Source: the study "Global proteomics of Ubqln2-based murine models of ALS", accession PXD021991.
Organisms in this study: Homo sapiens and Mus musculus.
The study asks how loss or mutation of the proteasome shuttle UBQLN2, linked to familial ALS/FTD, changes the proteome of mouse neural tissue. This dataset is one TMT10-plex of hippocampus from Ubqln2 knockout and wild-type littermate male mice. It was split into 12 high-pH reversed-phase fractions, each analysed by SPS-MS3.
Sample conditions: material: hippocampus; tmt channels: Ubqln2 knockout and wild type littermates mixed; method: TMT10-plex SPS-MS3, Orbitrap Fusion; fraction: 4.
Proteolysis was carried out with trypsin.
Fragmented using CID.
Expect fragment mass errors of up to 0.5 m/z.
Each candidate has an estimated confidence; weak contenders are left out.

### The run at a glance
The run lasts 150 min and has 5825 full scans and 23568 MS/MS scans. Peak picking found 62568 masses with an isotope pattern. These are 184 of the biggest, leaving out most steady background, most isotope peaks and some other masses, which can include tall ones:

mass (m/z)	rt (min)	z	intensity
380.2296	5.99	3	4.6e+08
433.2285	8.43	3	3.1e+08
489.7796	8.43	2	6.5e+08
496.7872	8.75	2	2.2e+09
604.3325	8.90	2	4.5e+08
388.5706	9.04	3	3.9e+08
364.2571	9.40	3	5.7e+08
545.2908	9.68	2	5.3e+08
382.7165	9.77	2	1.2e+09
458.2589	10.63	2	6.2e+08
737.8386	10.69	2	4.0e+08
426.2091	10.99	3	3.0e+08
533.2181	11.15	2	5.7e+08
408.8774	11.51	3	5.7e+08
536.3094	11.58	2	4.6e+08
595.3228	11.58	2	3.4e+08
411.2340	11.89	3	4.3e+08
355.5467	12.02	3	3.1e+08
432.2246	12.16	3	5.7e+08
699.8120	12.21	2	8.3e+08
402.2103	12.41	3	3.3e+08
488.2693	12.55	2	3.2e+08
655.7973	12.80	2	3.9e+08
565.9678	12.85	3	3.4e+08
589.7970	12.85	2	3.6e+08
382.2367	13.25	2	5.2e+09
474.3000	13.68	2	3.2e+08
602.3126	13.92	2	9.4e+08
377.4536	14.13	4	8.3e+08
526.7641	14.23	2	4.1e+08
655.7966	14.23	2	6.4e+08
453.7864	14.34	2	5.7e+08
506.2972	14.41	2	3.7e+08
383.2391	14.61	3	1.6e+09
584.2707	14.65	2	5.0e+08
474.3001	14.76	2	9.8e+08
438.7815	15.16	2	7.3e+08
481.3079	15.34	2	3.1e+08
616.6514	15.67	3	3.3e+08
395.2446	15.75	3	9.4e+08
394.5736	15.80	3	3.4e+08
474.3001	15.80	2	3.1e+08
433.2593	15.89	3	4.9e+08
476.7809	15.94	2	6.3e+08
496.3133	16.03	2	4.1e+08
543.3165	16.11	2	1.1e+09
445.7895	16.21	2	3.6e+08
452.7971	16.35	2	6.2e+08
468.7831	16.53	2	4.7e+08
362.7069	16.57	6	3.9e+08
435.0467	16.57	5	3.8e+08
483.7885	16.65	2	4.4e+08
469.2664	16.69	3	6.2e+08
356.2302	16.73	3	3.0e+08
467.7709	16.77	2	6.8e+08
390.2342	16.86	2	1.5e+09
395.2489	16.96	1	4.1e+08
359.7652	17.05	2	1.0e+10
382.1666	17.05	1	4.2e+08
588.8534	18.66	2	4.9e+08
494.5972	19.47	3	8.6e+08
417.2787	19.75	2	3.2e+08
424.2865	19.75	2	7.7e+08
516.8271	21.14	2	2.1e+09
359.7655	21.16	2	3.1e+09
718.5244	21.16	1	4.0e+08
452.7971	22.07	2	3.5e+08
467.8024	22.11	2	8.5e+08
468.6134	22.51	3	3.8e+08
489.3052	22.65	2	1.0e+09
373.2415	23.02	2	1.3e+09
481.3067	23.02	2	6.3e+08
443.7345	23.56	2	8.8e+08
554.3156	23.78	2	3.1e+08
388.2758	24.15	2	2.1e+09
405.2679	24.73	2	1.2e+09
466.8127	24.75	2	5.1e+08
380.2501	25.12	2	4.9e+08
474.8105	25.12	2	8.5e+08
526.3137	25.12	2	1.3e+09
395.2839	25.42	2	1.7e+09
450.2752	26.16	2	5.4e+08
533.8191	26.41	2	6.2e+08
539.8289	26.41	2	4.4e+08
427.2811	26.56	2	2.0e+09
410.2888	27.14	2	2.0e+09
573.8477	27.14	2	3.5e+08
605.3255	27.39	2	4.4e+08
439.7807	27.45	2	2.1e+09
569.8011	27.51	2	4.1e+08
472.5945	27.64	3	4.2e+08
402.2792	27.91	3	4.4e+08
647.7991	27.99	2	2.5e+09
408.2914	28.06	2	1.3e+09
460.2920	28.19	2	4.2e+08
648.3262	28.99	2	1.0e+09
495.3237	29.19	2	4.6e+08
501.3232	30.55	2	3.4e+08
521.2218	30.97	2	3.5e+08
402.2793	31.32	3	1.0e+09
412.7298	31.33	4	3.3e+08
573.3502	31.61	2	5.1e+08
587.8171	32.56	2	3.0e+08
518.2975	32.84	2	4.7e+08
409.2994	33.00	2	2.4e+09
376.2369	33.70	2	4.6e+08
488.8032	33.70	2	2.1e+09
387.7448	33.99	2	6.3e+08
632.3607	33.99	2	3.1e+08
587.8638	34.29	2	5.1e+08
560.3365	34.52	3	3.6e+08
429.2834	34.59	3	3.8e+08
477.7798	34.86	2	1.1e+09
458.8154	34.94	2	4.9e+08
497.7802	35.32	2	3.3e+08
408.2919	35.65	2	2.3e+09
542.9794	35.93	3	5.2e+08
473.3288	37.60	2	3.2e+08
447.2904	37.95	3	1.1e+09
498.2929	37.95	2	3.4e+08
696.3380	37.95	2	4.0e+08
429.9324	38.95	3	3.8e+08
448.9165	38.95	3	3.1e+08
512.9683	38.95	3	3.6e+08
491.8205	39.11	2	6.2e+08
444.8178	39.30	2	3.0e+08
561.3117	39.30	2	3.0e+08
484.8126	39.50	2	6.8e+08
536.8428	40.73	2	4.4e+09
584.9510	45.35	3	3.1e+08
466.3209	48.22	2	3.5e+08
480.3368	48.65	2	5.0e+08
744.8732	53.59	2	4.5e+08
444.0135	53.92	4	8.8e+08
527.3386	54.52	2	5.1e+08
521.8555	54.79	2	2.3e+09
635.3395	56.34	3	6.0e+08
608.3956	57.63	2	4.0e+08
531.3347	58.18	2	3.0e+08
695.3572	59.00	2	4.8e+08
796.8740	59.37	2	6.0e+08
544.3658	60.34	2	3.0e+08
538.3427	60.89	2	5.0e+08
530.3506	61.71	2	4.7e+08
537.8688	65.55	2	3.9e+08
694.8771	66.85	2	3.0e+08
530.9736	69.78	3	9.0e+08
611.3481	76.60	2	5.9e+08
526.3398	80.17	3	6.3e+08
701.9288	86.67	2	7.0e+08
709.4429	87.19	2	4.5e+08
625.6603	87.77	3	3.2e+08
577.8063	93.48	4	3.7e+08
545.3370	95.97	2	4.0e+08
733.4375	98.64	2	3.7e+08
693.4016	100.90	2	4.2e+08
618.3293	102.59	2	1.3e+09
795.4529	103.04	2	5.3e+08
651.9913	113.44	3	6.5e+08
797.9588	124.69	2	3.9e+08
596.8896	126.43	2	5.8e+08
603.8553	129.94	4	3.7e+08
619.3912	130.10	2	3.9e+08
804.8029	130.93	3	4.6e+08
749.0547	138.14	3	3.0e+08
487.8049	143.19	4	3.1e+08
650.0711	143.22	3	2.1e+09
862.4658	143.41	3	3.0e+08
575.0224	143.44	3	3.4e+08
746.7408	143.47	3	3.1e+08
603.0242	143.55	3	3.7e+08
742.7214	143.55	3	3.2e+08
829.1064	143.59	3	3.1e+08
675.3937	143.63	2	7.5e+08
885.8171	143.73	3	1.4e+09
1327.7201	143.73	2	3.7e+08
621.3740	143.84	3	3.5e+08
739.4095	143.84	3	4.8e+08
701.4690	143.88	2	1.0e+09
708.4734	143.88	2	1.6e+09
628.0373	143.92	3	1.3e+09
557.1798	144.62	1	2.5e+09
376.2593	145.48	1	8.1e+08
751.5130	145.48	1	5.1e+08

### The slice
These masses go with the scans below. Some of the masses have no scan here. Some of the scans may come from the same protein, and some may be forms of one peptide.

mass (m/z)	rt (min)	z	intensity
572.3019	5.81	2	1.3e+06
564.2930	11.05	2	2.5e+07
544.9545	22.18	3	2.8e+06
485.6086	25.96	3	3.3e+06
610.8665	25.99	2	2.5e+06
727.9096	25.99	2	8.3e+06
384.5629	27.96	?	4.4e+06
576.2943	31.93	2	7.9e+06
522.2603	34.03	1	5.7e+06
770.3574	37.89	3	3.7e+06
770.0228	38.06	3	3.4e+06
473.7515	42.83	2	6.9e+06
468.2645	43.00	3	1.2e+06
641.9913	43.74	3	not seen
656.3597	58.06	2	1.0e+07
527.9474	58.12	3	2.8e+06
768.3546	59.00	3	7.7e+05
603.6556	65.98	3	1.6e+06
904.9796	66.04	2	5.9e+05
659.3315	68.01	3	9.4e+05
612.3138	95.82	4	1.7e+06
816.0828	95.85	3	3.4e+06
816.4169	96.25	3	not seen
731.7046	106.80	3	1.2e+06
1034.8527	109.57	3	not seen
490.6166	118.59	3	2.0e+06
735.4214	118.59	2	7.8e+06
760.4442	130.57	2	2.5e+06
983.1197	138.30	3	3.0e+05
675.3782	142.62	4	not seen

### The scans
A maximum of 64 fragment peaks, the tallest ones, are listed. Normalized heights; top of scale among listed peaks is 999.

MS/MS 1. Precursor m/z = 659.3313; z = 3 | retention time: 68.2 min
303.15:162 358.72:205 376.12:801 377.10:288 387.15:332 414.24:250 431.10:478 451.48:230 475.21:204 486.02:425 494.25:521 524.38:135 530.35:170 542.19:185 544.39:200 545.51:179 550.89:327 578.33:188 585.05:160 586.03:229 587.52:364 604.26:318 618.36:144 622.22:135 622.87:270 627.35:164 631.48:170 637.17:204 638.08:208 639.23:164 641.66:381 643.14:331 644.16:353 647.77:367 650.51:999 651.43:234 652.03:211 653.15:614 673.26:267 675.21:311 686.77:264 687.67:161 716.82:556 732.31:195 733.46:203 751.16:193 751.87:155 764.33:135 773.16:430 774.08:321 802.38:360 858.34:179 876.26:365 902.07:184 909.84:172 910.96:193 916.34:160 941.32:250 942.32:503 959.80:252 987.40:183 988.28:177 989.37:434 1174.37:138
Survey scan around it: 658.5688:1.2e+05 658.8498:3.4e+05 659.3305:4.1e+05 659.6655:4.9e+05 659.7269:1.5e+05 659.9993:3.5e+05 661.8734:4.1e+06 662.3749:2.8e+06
Identified fragments: y(2) +QR at 303.15; y(3) +Q at 431.10; y(5) +EI at 673.26; y(6) +E at 802.38; y(8) +GQ at 987.40; y(8)^2 at 494.25; y(9)^2 +I at 550.89; b(6) at 876.26; b(7) +I at 989.37; b(9) +GQ at 1174.37; b(9)^2 at 587.52; b(12)^2 +EEI at 773.16; b(6)-H2O at 858.34; b(12)-H2O^2 at 764.33; b(11)^2 or y(12)^2 at 716.82; precursor-H2O^3 at 653.15
Interpretation: (tmt)-LSDDN(deam)TIGQEEIQQR
Match confidence: moderate
Protein: Spectrin alpha chain, non-erythrocytic 1 (Sptan1, P16546), if the peptide is right

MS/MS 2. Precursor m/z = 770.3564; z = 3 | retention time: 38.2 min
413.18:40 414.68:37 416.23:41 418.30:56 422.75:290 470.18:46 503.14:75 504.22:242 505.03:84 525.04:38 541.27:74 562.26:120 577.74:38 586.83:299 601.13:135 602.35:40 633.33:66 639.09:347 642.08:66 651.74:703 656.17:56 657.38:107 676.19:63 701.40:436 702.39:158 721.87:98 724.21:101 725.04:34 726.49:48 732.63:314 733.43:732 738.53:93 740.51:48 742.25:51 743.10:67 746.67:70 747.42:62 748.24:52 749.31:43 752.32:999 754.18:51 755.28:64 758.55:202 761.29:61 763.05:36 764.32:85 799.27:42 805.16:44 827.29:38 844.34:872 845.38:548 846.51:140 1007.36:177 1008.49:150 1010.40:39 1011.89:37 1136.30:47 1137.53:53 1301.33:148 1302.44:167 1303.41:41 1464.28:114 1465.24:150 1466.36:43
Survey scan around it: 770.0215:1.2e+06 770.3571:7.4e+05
Identified fragments: y(4) at 418.30; y(6) +GS at 562.26; y(7) +N at 676.19; y(9) +PA at 844.34; y(9)^2 at 422.75; y(10) +Y at 1007.36; y(10)^2 at 504.22; y(11) +E at 1136.30; b(2) +(tmt)-DA at 416.23; b(3) +S at 503.14; b(5) +PT at 701.40; b(10)^2 at 586.83; b(11) +E at 1301.33; b(11)^2 at 651.74; b(12)^2 +Y at 732.63; y(9)-NH3 at 827.29; b(10)-H2O^2 at 577.74; b(12)-H2O^2 or b(12)-NH3^2 at 724.21; precursor-H2O^3 at 764.32; b(5) 13C at 702.39; y(9) 13C at 845.38
Interpretation: (tmt)-DASPTPSTDAEYPANGSGADR via the M+1 peak
Match confidence: very strong
Protein: Cytoplasmic protein NCK2 (Nck2, O55033)

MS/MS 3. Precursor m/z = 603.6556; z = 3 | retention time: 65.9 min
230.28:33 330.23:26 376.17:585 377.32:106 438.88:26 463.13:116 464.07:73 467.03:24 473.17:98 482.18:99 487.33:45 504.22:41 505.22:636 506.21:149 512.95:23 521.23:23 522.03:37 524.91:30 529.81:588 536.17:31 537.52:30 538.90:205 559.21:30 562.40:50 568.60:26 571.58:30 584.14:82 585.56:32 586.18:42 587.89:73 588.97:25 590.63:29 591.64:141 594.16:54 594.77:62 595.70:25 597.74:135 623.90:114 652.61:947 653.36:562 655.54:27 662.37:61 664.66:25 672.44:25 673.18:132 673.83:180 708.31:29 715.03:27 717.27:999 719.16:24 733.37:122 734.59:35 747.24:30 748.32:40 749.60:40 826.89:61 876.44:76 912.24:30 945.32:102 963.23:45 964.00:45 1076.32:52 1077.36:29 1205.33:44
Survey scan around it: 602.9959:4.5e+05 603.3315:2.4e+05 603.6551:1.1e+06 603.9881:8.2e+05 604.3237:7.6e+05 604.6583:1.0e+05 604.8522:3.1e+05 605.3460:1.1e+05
Identified fragments: y(1) +K(tmt) at 376.17; y(2) +E at 505.22; y(4) +EV at 733.37; b(5) at 747.24; b(6) +E at 876.44; b(6)^2 at 438.88; b(7)^2 +S at 482.18; b(8) +L at 1076.32; b(8)^2 at 538.90; b(10)^2 +EV at 652.61; b(11)^2 +E at 717.27; y(2)-H2O at 487.33; b(7)-H2O at 945.32; b(7)-H2O^2 at 473.17; b(8)-H2O^2 at 529.81; precursor-H2O^3 at 597.74; y(1) 13C at 377.32; y(2) 13C at 506.21; b(8) 13C at 1077.36
Interpretation: (tmt)-TTEGEESLEVEK(tmt)
Match confidence: very strong
Protein: Paralemmin-3 (Palm3, A2TJV2)

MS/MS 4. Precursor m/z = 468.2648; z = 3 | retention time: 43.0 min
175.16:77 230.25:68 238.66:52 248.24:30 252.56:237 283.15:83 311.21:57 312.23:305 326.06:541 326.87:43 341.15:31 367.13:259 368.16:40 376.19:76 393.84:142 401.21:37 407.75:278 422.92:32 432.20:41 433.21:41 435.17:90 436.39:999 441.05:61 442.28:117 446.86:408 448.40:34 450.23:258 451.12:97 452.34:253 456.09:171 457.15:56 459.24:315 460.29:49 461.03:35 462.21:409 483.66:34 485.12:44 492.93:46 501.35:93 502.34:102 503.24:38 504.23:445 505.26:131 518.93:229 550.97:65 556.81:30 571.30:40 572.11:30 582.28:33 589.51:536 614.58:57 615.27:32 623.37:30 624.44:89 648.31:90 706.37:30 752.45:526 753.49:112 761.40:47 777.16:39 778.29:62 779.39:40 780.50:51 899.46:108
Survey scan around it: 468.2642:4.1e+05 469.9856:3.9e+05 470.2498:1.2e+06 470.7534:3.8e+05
Identified fragments: y(1) +R at 175.16; y(3) +IL at 401.21; y(4) +T at 502.34; y(5) +S at 589.51; y(6) +Y at 752.45; y(7) +F at 899.46; y(7)^2 at 450.23; y(8)^2 +H at 518.93; b(1) +(tmt)-H at 367.13; b(2) +H at 504.23; b(2)^2 at 252.56; b(3)^2 +F at 326.06; b(4)^2 +Y at 407.75; y(5)-H2O at 571.30; b(5)-H2O^2 at 442.28; a(3) at 623.37; precursor-H2O^3 at 462.21; b(1) 13C at 368.16; y(4) 13C at 503.24; b(2) 13C at 505.26; y(6) 13C at 753.49
Interpretation: (tmt)-HHFYSTILR
Match confidence: very strong
Protein: Inactive dipeptidyl peptidase 10 (Dpp10, Q6NXK7)

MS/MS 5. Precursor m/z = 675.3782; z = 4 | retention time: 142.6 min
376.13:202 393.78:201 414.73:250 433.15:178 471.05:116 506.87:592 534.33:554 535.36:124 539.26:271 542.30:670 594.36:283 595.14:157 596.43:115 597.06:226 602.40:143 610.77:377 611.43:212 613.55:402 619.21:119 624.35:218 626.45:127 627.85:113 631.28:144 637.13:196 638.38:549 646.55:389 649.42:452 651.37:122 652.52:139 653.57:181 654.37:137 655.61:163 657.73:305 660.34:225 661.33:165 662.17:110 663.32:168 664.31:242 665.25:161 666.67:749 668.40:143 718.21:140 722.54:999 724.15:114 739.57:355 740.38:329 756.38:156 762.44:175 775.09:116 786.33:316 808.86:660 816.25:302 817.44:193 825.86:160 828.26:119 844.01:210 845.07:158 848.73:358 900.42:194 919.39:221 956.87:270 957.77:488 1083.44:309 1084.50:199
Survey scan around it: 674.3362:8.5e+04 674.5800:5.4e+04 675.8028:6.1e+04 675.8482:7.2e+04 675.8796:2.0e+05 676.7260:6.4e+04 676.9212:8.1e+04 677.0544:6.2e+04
Identified fragments: no ion series assigned
Interpretation: no reliable match

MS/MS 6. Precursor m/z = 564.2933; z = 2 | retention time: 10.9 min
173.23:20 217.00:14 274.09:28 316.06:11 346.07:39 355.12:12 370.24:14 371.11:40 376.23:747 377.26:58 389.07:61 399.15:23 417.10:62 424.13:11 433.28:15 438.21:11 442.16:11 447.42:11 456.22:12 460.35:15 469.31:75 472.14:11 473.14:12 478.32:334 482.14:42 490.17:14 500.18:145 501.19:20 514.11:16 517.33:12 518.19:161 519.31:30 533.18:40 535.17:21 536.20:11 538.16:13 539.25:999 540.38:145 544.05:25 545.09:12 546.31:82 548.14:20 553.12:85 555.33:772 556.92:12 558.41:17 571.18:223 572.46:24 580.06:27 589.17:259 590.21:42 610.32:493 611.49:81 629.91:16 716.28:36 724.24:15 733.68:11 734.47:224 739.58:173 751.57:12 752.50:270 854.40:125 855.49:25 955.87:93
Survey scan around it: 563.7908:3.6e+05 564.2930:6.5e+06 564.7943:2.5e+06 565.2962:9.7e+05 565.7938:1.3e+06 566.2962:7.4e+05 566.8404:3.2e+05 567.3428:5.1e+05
Identified fragments: y(1) +K(tmt) at 376.23; y(2) +Y at 539.25; y(3) +A at 610.32; y(5) +DE at 854.40; y(6)^2 +T at 478.32; b(3) +TAT at 274.09; b(4) +D at 389.07; b(5) +E at 518.19; b(6) +A at 589.17; y(6)-H2O^2 at 469.31; b(4)-H2O at 371.11; b(5)-H2O at 500.18; b(6)-H2O at 571.18; precursor-H2O^2 at 555.33; y(1) 13C at 377.26; b(5)-H2O 13C at 501.19; b(5) 13C at 519.31; y(2) 13C at 540.38; b(6) 13C at 590.21; y(3) 13C at 611.49; y(5) 13C at 855.49
Interpretation: TATDEAYK(tmt)
Match confidence: very strong
Protein: Spectrin alpha chain, non-erythrocytic 1 (Sptan1, P16546)

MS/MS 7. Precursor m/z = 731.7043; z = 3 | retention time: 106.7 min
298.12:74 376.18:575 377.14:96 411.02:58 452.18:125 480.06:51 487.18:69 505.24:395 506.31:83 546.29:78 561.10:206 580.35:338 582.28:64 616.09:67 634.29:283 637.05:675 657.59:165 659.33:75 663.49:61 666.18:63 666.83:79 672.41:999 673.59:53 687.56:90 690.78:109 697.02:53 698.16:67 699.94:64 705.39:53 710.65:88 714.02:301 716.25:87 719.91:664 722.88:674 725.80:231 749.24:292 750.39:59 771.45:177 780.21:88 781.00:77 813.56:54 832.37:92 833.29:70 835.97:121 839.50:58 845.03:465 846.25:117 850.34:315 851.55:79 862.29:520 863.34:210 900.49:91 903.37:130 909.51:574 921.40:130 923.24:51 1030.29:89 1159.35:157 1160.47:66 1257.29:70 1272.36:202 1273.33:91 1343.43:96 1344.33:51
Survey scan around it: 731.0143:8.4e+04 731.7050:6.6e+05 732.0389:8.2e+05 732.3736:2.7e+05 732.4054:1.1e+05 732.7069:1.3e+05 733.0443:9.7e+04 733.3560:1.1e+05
Identified fragments: y(1) +K(tmt) at 376.18; y(2) +E at 505.24; y(3) +E at 634.29; y(4) +D at 749.24; y(5) +T at 850.34; y(6) +A at 921.40; y(8)^2 +EI at 582.28; y(10)^2 +PA at 666.18; b(3) +(tmt)-DSE at 561.10; b(6) +GPF at 862.29; b(8) +PA at 1030.29; b(9) +E at 1159.35; b(9)^2 at 580.35; b(10)^2 +I at 637.05; b(11) +A at 1343.43; b(11)^2 at 672.41; b(12)^2 +T at 722.88; b(13)^2 +D at 780.21; b(14)^2 +E at 845.03; b(15)^2 +E at 909.51; y(2)-H2O at 487.18; y(5)-H2O at 832.37; y(6)-H2O at 903.37; b(12)-H2O^2 at 714.02; b(13)-H2O^2 at 771.45; b(14)-H2O^2 at 835.97; b(15)-H2O^2 at 900.49; precursor-H2O^3 at 725.80; y(1) 13C at 377.14; y(2) 13C at 506.31; y(4) 13C at 750.39; b(6) 13C at 863.34; b(9) 13C at 1160.47; b(11) 13C at 1344.33
Interpretation: (tmt)-DSEGPFPAEIATDEEK(tmt)
Match confidence: very strong
Protein: Paralemmin-3 (Palm3, A2TJV2)

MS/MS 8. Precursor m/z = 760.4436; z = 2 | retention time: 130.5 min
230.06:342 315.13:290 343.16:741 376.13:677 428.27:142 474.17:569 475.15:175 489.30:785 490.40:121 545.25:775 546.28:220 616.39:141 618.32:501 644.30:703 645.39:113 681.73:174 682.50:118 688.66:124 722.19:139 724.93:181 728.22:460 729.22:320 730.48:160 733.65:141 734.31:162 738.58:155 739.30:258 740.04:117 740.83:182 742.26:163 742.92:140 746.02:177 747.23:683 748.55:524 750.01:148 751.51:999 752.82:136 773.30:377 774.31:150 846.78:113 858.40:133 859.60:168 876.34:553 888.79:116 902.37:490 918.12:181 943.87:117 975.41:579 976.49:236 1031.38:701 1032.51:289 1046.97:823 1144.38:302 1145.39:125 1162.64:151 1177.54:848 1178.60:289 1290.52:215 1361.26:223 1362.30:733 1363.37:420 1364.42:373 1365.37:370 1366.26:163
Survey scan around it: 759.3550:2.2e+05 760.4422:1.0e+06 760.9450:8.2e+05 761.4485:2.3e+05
Identified fragments: y(1) +K(tmt) at 376.13; y(2) +L at 489.30; y(3) +E at 618.32; y(4) +E at 747.23; y(5) +E at 876.34; y(6) +V at 975.41; y(8) +MA at 1177.54; b(1) +(tmt)-L at 343.16; b(2) +M at 474.17; b(3) +A at 545.25; b(4) +V at 644.30; b(5) +E at 773.30; b(6) +E at 902.37; b(7) +E at 1031.38; b(8) +L at 1144.38; y(5)-H2O at 858.40; a(1) at 315.13; precursor-H2O^2 at 751.51; b(2) 13C at 475.15; y(2) 13C at 490.40; b(3) 13C at 546.28; b(4) 13C at 645.39; b(5) 13C at 774.31; y(6) 13C at 976.49; b(7) 13C at 1032.51; b(8) 13C at 1145.39; y(8) 13C at 1178.60
Interpretation: (tmt)-LMAVEEELK(tmt)
Match confidence: very strong
Protein: RAS protein activator like 2 (Rasal2, E9PW37)

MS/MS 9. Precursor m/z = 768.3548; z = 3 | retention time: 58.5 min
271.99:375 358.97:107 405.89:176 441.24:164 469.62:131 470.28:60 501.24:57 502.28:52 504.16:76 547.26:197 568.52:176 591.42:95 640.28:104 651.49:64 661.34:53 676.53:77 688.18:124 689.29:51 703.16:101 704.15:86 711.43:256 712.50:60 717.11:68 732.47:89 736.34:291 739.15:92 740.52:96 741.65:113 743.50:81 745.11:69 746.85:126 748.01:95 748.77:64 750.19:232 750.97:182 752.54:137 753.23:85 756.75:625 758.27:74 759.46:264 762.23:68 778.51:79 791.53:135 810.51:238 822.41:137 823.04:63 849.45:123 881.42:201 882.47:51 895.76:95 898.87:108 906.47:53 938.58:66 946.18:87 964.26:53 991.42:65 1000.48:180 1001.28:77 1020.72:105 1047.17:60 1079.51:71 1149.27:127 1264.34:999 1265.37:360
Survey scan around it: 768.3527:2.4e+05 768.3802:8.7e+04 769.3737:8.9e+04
Identified fragments: y(4) at 547.26; y(6) +DE at 791.53; y(7) +D at 906.47; y(9) +EN at 1149.27; b(5) at 711.43; b(6) +V at 810.51; b(7) +A at 881.42; b(8) +G at 938.58; b(13)^2 at 756.75; b(17)^2 at 1000.48; b(17)-H2O^2 at 991.42; b(5) 13C at 712.50; b(7) 13C at 882.47
Interpretation: (tmt)-EPALAVAGSEENDDENEER
Match confidence: very strong
Protein: Peptidylprolyl isomerase domain and WD repeat-containing protein 1 (Ppwd1, Q8CEC6)

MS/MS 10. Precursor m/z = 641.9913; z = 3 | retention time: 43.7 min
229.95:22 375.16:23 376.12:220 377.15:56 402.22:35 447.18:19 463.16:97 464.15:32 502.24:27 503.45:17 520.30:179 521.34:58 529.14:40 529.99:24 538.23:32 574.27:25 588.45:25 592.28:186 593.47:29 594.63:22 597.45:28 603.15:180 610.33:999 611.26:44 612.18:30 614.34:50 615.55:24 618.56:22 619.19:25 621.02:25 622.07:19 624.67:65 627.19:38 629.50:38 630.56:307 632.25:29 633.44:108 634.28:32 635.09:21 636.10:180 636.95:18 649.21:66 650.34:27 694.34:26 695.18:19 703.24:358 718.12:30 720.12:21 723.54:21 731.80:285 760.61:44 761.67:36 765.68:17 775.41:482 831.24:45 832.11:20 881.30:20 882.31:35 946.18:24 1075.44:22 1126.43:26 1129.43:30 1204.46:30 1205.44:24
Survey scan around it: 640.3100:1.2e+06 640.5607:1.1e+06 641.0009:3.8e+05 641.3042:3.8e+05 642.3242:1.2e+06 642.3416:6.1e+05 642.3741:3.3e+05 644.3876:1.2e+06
Identified fragments: y(1) +K(tmt) at 376.12; y(2) +S at 463.16; y(3) +G at 520.30; y(4) +E at 649.21; b(4) at 574.27; b(9) at 1075.44; b(10) +E at 1204.46; y(3)-H2O at 502.24; y(4)-NH3 at 632.25; b(9)-H2O^2 at 529.14; a(5) or b(10)^2 at 603.15; b(12)^2 or y(5)-NH3 at 703.24; precursor-H2O^3 at 636.10; y(1) 13C at 377.15; y(2) 13C at 464.15; y(3) 13C at 521.34; y(4) 13C at 650.34; b(10) 13C at 1205.44
Interpretation: (tmt)-TGGEGSLDEEAEGSK(tmt)
Match confidence: very strong
Protein: Paralemmin-3 (Palm3, A2TJV2)

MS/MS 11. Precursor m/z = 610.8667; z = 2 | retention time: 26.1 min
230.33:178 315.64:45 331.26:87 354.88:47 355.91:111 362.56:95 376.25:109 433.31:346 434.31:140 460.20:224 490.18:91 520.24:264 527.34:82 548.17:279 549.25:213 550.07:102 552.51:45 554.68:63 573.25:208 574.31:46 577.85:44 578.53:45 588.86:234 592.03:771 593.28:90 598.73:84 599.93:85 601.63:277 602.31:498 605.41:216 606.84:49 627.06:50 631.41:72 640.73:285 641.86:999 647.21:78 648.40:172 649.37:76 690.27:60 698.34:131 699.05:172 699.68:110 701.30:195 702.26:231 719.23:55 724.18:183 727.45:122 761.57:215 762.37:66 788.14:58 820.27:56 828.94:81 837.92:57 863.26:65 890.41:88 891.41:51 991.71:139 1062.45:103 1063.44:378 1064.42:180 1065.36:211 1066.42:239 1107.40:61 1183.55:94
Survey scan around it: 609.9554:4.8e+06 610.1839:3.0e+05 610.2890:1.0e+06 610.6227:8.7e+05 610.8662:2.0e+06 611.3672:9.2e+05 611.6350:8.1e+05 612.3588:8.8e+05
Identified fragments: y(1) +K(tmt) at 376.25; y(2) +G at 433.31; y(3) +S at 520.24; y(4) +Q at 648.40; y(5) +L at 761.57; y(6) +E at 890.41; b(1) +(tmt)-T at 331.26; b(2) +E at 460.20; b(3) +L at 573.25; b(4) +Q at 701.30; y(4)-NH3 at 631.41; y(4)-H2O^2 at 315.64; y(2) 13C at 434.31; b(3) 13C at 574.31; y(4) 13C at 649.37; y(5) 13C at 762.37; y(6) 13C at 891.41
Interpretation: (tmt)-TELQSGK(tmt)
Match confidence: very strong
Protein: Transcription factor SOX-10 (Sox10, Q04888)

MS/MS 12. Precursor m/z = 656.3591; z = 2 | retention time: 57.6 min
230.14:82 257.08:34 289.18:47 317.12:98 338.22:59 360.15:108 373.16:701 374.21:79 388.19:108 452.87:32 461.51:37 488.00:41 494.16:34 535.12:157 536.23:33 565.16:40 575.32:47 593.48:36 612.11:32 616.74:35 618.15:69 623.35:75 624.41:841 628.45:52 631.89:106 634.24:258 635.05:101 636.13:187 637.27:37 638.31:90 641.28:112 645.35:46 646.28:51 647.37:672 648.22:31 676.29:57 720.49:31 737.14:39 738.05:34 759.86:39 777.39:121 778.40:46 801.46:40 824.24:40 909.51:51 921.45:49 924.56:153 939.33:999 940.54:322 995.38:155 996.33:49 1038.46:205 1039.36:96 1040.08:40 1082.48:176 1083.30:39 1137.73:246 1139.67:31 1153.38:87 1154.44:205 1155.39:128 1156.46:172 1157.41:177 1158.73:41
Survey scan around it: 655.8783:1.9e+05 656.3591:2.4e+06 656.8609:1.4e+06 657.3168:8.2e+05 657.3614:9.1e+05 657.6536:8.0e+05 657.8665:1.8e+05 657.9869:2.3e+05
Identified fragments: y(3) +VVR at 373.16; y(5) +SD at 575.32; y(6) +T at 676.29; y(7) +T at 777.39; y(8) +F at 924.56; y(9) +A at 995.38; b(1) +(tmt)-S at 317.12; b(2) +A at 388.19; b(3) +F at 535.12; b(4) +T at 636.13; b(5) +T at 737.14; b(6) +S at 824.24; b(7) +D at 939.33; b(8) +V at 1038.46; b(9) +V at 1137.73; y(2)-NH3 at 257.08; b(4)-H2O at 618.15; b(7)-H2O at 921.45; a(1) at 289.18; a(2) at 360.15; precursor-H2O^2 at 647.37; y(3) 13C at 374.21; b(3) 13C at 536.23; b(4) 13C at 637.27; y(7) 13C at 778.40; y(9) 13C at 996.33; b(8) 13C at 1039.36
Interpretation: (tmt)-SAFTTSDVVR
Match confidence: very strong
Protein: Metabotropic glutamate receptor 1 (Grm1, P97772)

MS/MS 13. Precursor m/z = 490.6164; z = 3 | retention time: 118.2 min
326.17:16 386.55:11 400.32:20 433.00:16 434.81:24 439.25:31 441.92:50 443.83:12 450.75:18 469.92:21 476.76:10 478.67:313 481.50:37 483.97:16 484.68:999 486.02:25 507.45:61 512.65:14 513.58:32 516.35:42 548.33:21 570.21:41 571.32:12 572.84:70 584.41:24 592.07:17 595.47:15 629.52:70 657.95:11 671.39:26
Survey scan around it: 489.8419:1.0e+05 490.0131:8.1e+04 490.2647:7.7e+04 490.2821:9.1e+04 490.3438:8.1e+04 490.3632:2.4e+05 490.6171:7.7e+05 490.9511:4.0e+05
Identified fragments: y(4) at 439.25; y(5) +M at 570.21; y(6) +T at 671.39; b(4) at 584.41; b(7)^2 +GGT at 400.32; b(9)^2 +TM at 516.35; b(10)^2 +I at 572.84; b(11)^2 +I at 629.52; precursor-H2O^3 at 484.68; y(5) 13C at 571.32
Interpretation: (tmt)-AALVGGTTMIIGH
Match confidence: strong
Protein: Dihydropyrimidinase-related protein 5 (Dpysl5, Q9EQF6)

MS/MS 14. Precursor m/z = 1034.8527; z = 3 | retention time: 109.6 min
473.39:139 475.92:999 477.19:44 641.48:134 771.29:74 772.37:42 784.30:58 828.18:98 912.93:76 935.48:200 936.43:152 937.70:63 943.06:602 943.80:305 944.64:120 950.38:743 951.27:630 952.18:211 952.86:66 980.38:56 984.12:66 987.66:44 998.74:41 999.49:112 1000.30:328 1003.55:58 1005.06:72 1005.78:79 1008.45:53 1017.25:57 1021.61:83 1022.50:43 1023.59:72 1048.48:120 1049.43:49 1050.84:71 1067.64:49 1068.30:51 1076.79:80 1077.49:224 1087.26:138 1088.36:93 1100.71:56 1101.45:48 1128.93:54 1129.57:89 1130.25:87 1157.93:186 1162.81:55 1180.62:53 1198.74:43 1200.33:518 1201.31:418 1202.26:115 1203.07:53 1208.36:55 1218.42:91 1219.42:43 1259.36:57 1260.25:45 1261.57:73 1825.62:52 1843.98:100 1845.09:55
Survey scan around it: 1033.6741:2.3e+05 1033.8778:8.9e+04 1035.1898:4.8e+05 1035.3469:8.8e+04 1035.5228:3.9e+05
Identified fragments: y(2) +PK(tmt) at 473.39; y(4) +PA at 641.48; y(7) +PPD at 950.38; y(7)^2 at 475.92; y(8) +A at 1021.61; y(18)^2 at 943.06; y(19)^2 +L at 999.49; y(21)^2 +TT at 1100.71; y(22)^2 +G at 1129.57; y(23)^2 +G at 1157.93; y(24)^2 +T at 1208.36; b(13) at 1218.42; y(8)-H2O at 1003.55; b(8)-H2O at 771.29; b(9)-H2O at 828.18; b(12)-H2O at 1087.26; b(17)-H2O^2 at 784.30; b(20)-H2O^2 at 912.93; a(12) or b(24)^2 at 1077.49; b(8)-H2O 13C at 772.37; y(8) 13C at 1022.50; b(12)-H2O 13C at 1088.36; b(13) 13C at 1219.42
Interpretation: (ac)-SEAGEATTGGTTLPQAAADAPAAAPPDPAPK(tmt)
Match confidence: strong
Protein: Y-box-binding protein 3 (Ybx3, Q9JKB3)

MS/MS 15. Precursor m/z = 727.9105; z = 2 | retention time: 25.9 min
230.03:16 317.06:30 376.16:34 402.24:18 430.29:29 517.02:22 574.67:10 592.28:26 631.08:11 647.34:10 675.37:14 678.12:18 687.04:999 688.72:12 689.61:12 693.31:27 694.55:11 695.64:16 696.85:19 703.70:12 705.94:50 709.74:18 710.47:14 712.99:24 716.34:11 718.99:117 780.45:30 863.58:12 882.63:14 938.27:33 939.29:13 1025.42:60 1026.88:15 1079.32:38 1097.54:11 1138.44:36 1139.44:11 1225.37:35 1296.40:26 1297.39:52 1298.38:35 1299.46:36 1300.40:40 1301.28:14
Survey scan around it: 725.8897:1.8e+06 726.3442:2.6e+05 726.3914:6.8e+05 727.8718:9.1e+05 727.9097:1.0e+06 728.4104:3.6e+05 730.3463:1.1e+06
Identified fragments: y(1) +K(tmt) at 376.16; y(3) +SE at 592.28; y(4) +T at 693.31; y(5) +S at 780.45; y(7) +GT at 938.27; y(8) +S at 1025.42; y(9) +I at 1138.44; b(1) +(tmt)-S at 317.06; b(2) +I at 430.29; b(3) +S at 517.02; b(9) at 1079.32; precursor-H2O^2 at 718.99; y(7) 13C at 939.29; y(9) 13C at 1139.44
Interpretation: (tmt)-SISGTSTSEK(tmt)
Match confidence: very strong
Protein: RAS protein activator like 2 (Rasal2, E9PW37)

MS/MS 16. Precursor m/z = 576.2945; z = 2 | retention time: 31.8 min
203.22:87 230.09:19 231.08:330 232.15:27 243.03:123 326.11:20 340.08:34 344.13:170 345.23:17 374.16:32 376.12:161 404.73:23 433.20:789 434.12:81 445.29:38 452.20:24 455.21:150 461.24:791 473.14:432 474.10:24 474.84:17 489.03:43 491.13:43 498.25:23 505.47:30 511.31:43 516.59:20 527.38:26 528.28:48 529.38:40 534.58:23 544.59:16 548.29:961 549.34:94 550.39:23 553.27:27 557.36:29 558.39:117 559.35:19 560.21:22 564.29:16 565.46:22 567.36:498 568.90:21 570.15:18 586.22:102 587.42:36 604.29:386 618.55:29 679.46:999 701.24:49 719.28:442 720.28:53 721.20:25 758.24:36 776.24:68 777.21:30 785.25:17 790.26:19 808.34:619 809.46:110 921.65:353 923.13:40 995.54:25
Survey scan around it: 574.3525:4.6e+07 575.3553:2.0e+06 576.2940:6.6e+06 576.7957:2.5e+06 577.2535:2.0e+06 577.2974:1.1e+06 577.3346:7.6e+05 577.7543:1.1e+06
Identified fragments: y(1) +K(tmt) at 376.12; y(2) +G at 433.20; y(3) +D at 548.29; y(4) +M at 679.46; y(5) +E at 808.34; y(5)^2 at 404.73; y(6) +I at 921.65; y(6)^2 at 461.24; b(2) +TE at 231.08; b(3) +I at 344.13; b(4) +E at 473.14; b(5) +M at 604.29; b(6) +D at 719.28; b(7) +G at 776.24; b(3)-H2O at 326.11; b(4)-H2O at 455.21; b(5)-H2O at 586.22; b(6)-H2O at 701.24; b(7)-H2O at 758.24; a(2) at 203.22; precursor-H2O^2 at 567.36; y(2) 13C at 434.12; b(4) 13C at 474.10; y(3) 13C at 549.34; b(6) 13C at 720.28; b(7) 13C at 777.21; y(5) 13C at 809.46
Interpretation: TEIEMDGK(tmt)
Match confidence: very strong
Protein: Sodium/calcium exchanger 1 (Slc8a1, Q68FL0)

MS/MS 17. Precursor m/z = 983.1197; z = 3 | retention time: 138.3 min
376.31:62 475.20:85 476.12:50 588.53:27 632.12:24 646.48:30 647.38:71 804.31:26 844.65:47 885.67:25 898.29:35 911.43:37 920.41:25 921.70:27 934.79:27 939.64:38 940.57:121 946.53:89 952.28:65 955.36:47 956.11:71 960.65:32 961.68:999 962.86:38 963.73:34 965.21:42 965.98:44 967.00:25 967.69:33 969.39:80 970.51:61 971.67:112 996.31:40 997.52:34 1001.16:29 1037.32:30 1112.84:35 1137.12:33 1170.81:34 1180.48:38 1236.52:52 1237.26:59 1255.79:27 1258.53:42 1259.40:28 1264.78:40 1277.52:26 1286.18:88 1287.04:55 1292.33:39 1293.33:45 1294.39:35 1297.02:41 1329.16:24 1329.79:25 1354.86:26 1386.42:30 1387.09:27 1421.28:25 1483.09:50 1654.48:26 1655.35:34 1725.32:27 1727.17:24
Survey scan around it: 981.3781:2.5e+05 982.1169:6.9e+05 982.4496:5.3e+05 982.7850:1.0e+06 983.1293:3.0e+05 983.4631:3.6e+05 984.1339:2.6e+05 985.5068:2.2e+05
Identified fragments: y(1) +K(tmt) at 376.31; y(2) +V at 475.20; y(6) at 946.53; b(19)^2 at 1180.48; b(21)^2 +IV at 1286.18
Interpretation: (tmt)-GGGEDFEDTC(cam)GELEFQ(deam)NDEIVK(tmt)
Match confidence: very weak
Competing matches: (tmt)-GGGEDFEDTC(cam)GELEFQNDEIVK(tmt) via the M+1 peak (very weak); (tmt)-GGGEDFEDTC(cam)GELEFQN(deam)DEIVK(tmt) (very weak)
Protein: Sodium/calcium exchanger 1 (Slc8a1, Q68FL0), if the peptide is right

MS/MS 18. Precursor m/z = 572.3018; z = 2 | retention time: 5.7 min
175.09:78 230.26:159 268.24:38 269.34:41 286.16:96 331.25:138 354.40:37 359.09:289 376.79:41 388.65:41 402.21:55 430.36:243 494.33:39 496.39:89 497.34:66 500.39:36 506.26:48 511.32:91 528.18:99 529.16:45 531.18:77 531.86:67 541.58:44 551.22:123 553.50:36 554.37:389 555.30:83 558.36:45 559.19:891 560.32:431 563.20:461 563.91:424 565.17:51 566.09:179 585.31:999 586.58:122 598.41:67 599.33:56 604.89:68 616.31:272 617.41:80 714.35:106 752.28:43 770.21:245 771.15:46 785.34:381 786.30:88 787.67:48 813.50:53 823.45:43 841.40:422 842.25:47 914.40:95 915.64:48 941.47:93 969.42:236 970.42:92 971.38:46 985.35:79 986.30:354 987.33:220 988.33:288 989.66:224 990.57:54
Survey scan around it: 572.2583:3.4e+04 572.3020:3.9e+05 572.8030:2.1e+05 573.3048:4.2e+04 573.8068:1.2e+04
Identified fragments: y(1) +R at 175.09; y(5) at 528.18; y(6) +G at 585.31; y(7) +E at 714.35; y(8) +A at 785.34; b(1) +(tmt)-E at 359.09; b(2) +A at 430.36; b(3) +E at 559.19; b(4) +G at 616.31; b(6) +PG at 770.21; b(7) +A at 841.40; b(8) +Q at 969.42; y(2)-NH3 at 286.16; b(6)-H2O at 752.28; b(7)-H2O at 823.45; a(1) at 331.25; a(2) at 402.21; a(3) at 531.18; a(8) at 941.47; precursor-H2O^2 at 563.20; y(5) 13C at 529.16; b(3) 13C at 560.32; b(4) 13C at 617.41; b(6) 13C at 771.15; y(8) 13C at 786.30; b(7) 13C at 842.25; b(8) 13C at 970.42
Interpretation: (tmt)-EAEGPGAQR
Match confidence: very strong
Protein: KIF-binding protein (Kifbp, Q6ZPU9)

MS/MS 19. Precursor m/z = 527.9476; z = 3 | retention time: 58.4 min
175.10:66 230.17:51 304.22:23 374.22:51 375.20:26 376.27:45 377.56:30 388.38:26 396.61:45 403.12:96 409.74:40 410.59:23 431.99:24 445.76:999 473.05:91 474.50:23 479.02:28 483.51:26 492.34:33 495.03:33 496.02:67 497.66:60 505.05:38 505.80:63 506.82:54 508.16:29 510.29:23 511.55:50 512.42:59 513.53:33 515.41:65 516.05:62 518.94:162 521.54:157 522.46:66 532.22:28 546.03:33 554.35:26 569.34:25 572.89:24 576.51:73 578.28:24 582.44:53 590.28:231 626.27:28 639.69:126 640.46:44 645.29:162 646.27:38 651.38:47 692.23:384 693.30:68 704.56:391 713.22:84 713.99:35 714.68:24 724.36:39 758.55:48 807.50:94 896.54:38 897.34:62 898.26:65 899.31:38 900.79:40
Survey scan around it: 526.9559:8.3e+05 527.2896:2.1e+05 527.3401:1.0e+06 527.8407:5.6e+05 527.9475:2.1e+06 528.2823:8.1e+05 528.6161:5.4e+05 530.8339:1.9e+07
Identified fragments: y(1) +R at 175.10; y(2) +E at 304.22; y(3) +V at 403.12; y(5) +C(cam)E at 692.23; y(6) +D at 807.50; b(5)^2 at 445.76; b(8)^2 +C(cam)EV at 639.69; b(9)^2 +E at 704.56; b(3)-NH3 at 645.29; b(3)-NH3 13C at 646.27; y(5) 13C at 693.30
Interpretation: (tmt)-RYLIDC(cam)EVER
Match confidence: very strong
Protein: Glutamate receptor 3 (Gria3, Q9Z2W9)

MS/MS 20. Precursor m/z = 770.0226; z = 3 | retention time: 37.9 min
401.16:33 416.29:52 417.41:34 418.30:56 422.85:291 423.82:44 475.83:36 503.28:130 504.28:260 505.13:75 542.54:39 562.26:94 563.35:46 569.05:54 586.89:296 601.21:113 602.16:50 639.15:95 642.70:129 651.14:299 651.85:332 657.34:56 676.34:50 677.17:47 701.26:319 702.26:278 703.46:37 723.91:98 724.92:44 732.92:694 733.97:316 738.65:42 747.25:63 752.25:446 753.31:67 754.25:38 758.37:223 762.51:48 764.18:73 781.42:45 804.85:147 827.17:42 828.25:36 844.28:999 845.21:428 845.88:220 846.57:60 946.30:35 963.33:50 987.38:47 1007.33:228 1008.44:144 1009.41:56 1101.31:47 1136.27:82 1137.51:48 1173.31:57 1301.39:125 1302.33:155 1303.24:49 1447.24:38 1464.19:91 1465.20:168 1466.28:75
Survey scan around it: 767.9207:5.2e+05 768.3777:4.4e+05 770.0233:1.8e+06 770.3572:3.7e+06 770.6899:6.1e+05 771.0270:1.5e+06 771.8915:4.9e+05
Identified fragments: y(6) at 562.26; y(7) +N at 676.34; y(8) +A at 747.25; y(9) +P at 844.28; y(9)^2 at 422.85; y(10) +Y at 1007.33; y(10)^2 at 504.28; y(11) +E at 1136.27; b(3) +(tmt)-DAS at 503.28; b(5) +PT at 701.26; b(9) at 1101.31; b(10)^2 +A at 586.89; b(11) +E at 1301.39; b(11)^2 at 651.14; b(12)^2 +Y at 732.92; b(13)^2 +P at 781.42; y(4)-NH3 at 401.16; y(17)-H2O^2 at 845.88; b(12)-H2O^2 at 723.91; b(11)-H2O^2 or b(11)-NH3^2 at 642.70; y(6) 13C at 563.35; y(9) 13C at 845.21; y(10) 13C at 1008.44
Interpretation: (tmt)-DASPTPSTDAEYPANGSGADR
Match confidence: very strong
Protein: Cytoplasmic protein NCK2 (Nck2, O55033)

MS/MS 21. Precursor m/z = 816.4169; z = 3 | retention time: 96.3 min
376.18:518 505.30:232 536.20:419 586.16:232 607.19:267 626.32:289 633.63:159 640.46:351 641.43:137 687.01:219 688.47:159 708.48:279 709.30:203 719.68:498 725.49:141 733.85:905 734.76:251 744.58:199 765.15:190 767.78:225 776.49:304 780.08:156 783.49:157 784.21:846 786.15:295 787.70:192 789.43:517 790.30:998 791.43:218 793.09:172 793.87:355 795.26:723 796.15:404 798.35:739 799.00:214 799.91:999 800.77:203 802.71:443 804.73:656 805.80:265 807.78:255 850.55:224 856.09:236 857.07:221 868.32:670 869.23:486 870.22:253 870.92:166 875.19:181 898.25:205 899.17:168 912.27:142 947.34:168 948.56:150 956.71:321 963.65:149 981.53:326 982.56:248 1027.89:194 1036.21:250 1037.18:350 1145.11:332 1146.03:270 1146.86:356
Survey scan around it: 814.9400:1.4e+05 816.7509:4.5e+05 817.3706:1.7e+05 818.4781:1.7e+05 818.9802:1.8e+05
Identified fragments: y(1) +K(tmt) at 376.18; y(2) +C(cam) at 536.20; y(3) +A at 607.19; y(4) +T at 708.48; y(5) +C(cam) at 868.32; y(6) +I at 981.53; y(9)^2 +C(cam)C(cam)W at 744.58; y(10)^2 +S at 787.70; b(7)^2 at 640.46; b(8)^2 +W at 733.85; b(9)^2 +I at 790.30; b(13)^2 at 1036.21; b(2)-H2O at 626.32; y(6) 13C at 982.56
Interpretation: (tmt)-K(tmt)GEVSC(cam)C(cam)WIC(cam)TAC(cam)K(tmt) via the M+1 peak
Match confidence: very strong
Protein: Metabotropic glutamate receptor 1 (Grm1, P97772)

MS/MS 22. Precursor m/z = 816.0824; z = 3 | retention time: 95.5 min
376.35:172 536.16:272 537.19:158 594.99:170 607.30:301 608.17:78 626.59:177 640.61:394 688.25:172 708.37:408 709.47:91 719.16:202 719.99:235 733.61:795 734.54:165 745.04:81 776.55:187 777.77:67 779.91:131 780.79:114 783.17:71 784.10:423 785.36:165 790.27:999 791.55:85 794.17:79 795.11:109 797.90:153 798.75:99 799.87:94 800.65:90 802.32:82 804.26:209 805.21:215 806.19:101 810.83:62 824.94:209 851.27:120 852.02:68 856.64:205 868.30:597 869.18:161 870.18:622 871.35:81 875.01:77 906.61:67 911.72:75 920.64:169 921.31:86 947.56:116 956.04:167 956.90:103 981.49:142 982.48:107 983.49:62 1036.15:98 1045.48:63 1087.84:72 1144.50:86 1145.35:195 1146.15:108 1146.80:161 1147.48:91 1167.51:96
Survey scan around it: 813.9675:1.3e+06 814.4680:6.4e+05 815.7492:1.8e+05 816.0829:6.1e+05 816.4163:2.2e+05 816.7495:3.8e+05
Identified fragments: y(1) +K(tmt) at 376.35; y(2) +C(cam) at 536.16; y(3) +A at 607.30; y(4) +T at 708.37; y(5) +C(cam) at 868.30; y(6) +I at 981.49; y(7) +W at 1167.51; b(7)^2 at 640.61; b(8)^2 +W at 733.61; b(9)^2 +I at 790.27; b(10)^2 +C(cam) at 870.18; b(11)^2 +T at 920.64; b(12)^2 +A at 956.04; b(13)^2 +C(cam) at 1036.15; y(3) 13C at 608.17; y(4) 13C at 709.47; y(5) 13C at 869.18; y(6) 13C at 982.48
Interpretation: (tmt)-K(tmt)GEVSC(cam)C(cam)WIC(cam)TAC(cam)K(tmt)
Match confidence: very strong
Protein: Metabotropic glutamate receptor 1 (Grm1, P97772)

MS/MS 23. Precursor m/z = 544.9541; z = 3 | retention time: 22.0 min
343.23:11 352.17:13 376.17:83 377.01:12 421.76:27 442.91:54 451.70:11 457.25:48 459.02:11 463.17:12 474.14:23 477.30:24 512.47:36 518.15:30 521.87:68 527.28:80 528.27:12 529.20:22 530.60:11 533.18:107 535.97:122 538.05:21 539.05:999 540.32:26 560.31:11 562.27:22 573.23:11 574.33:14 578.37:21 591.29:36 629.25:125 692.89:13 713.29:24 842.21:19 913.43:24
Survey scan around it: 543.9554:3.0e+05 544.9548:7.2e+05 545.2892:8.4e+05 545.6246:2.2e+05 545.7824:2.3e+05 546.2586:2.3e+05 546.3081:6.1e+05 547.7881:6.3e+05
Identified fragments: y(1) +K(tmt) at 376.17; y(2) +T at 477.30; y(3) +N at 591.29; b(4) at 713.29; b(5)^2 +E at 421.76; b(6) +A at 913.43; b(6)^2 at 457.25; b(7)^2 +E at 521.87; b(9)^2 or y(9)-H2O^2 at 629.25; precursor-H2O^3 at 539.05; y(1) 13C at 377.01
Interpretation: (tmt)-QPEEEAENTK(tmt)
Match confidence: very strong
Protein: Pericentriolar material 1 protein (Pcm1, Q9R0L6)

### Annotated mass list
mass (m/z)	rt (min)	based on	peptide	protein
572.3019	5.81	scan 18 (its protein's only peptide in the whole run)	(tmt)-EAEGPGAQR	Kifbp (rests on one peptide)
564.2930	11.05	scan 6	TATDEAYK(tmt)	Sptan1
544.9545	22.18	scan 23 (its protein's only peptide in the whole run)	(tmt)-QPEEEAENTK(tmt)	Pcm1 (rests on one peptide)
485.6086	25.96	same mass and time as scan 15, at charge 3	(tmt)-SISGTSTSEK(tmt)	Rasal2
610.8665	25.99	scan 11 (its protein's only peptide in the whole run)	(tmt)-TELQSGK(tmt)	Sox10 (rests on one peptide)
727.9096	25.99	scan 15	(tmt)-SISGTSTSEK(tmt)	Rasal2
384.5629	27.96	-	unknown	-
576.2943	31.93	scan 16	TEIEMDGK(tmt)	Slc8a1
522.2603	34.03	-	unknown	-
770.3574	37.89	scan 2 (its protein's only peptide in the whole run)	(tmt)-DASPTPSTDAEYPANGSGADR via the M+1 peak	Nck2 (rests on one peptide)
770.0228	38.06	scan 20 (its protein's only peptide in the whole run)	(tmt)-DASPTPSTDAEYPANGSGADR	Nck2 (rests on one peptide)
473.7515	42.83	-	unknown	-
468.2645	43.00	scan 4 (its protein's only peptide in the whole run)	(tmt)-HHFYSTILR	Dpp10 (rests on one peptide)
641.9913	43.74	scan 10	(tmt)-TGGEGSLDEEAEGSK(tmt)	Palm3
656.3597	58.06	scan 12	(tmt)-SAFTTSDVVR	Grm1
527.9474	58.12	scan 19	(tmt)-RYLIDC(cam)EVER	Gria3
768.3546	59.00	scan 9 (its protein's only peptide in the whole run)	(tmt)-EPALAVAGSEENDDENEER	Ppwd1 (rests on one peptide)
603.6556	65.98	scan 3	(tmt)-TTEGEESLEVEK(tmt)	Palm3
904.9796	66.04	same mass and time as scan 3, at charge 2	(tmt)-TTEGEESLEVEK(tmt)	Palm3
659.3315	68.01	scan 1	(tmt)-LSDDN(deam)TIGQEEIQQR (uncertain)	Sptan1, if the peptide is right
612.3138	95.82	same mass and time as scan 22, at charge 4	(tmt)-K(tmt)GEVSC(cam)C(cam)WIC(cam)TAC(cam)K(tmt)	Grm1
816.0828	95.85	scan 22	(tmt)-K(tmt)GEVSC(cam)C(cam)WIC(cam)TAC(cam)K(tmt)	Grm1
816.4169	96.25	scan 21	(tmt)-K(tmt)GEVSC(cam)C(cam)WIC(cam)TAC(cam)K(tmt) via the M+1 peak	Grm1
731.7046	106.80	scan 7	(tmt)-DSEGPFPAEIATDEEK(tmt)	Palm3
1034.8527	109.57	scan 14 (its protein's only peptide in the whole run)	(ac)-SEAGEATTGGTTLPQAAADAPAAAPPDPAPK(tmt)	Ybx3 (rests on one peptide)
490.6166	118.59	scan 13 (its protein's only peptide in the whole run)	(tmt)-AALVGGTTMIIGH	Dpysl5 (rests on one peptide)
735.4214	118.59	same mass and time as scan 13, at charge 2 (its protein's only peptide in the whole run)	(tmt)-AALVGGTTMIIGH	Dpysl5 (rests on one peptide)
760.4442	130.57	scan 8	(tmt)-LMAVEEELK(tmt)	Rasal2
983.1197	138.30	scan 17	(tmt)-GGGEDFEDTC(cam)GELEFQ(deam)NDEIVK(tmt) (only a guess)	Slc8a1, if the peptide is right
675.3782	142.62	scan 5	unknown	-

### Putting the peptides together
- Scans 3, 7 and 10: 3 peptides of Paralemmin-3 (Palm3, A2TJV2). These scans cover residues 450-465, 470-481 and 560-574 of its 734 residues.
- Scans 8 and 15: 2 peptides of RAS protein activator like 2 (Rasal2, E9PW37). These scans cover residues 163-172 and 1204-1212 of its 1286 residues.
- Scans 12, 21 and 22: 2 peptides of Metabotropic glutamate receptor 1 (Grm1, P97772). These scans cover residues 538-551 and 848-857 of its 1199 residues.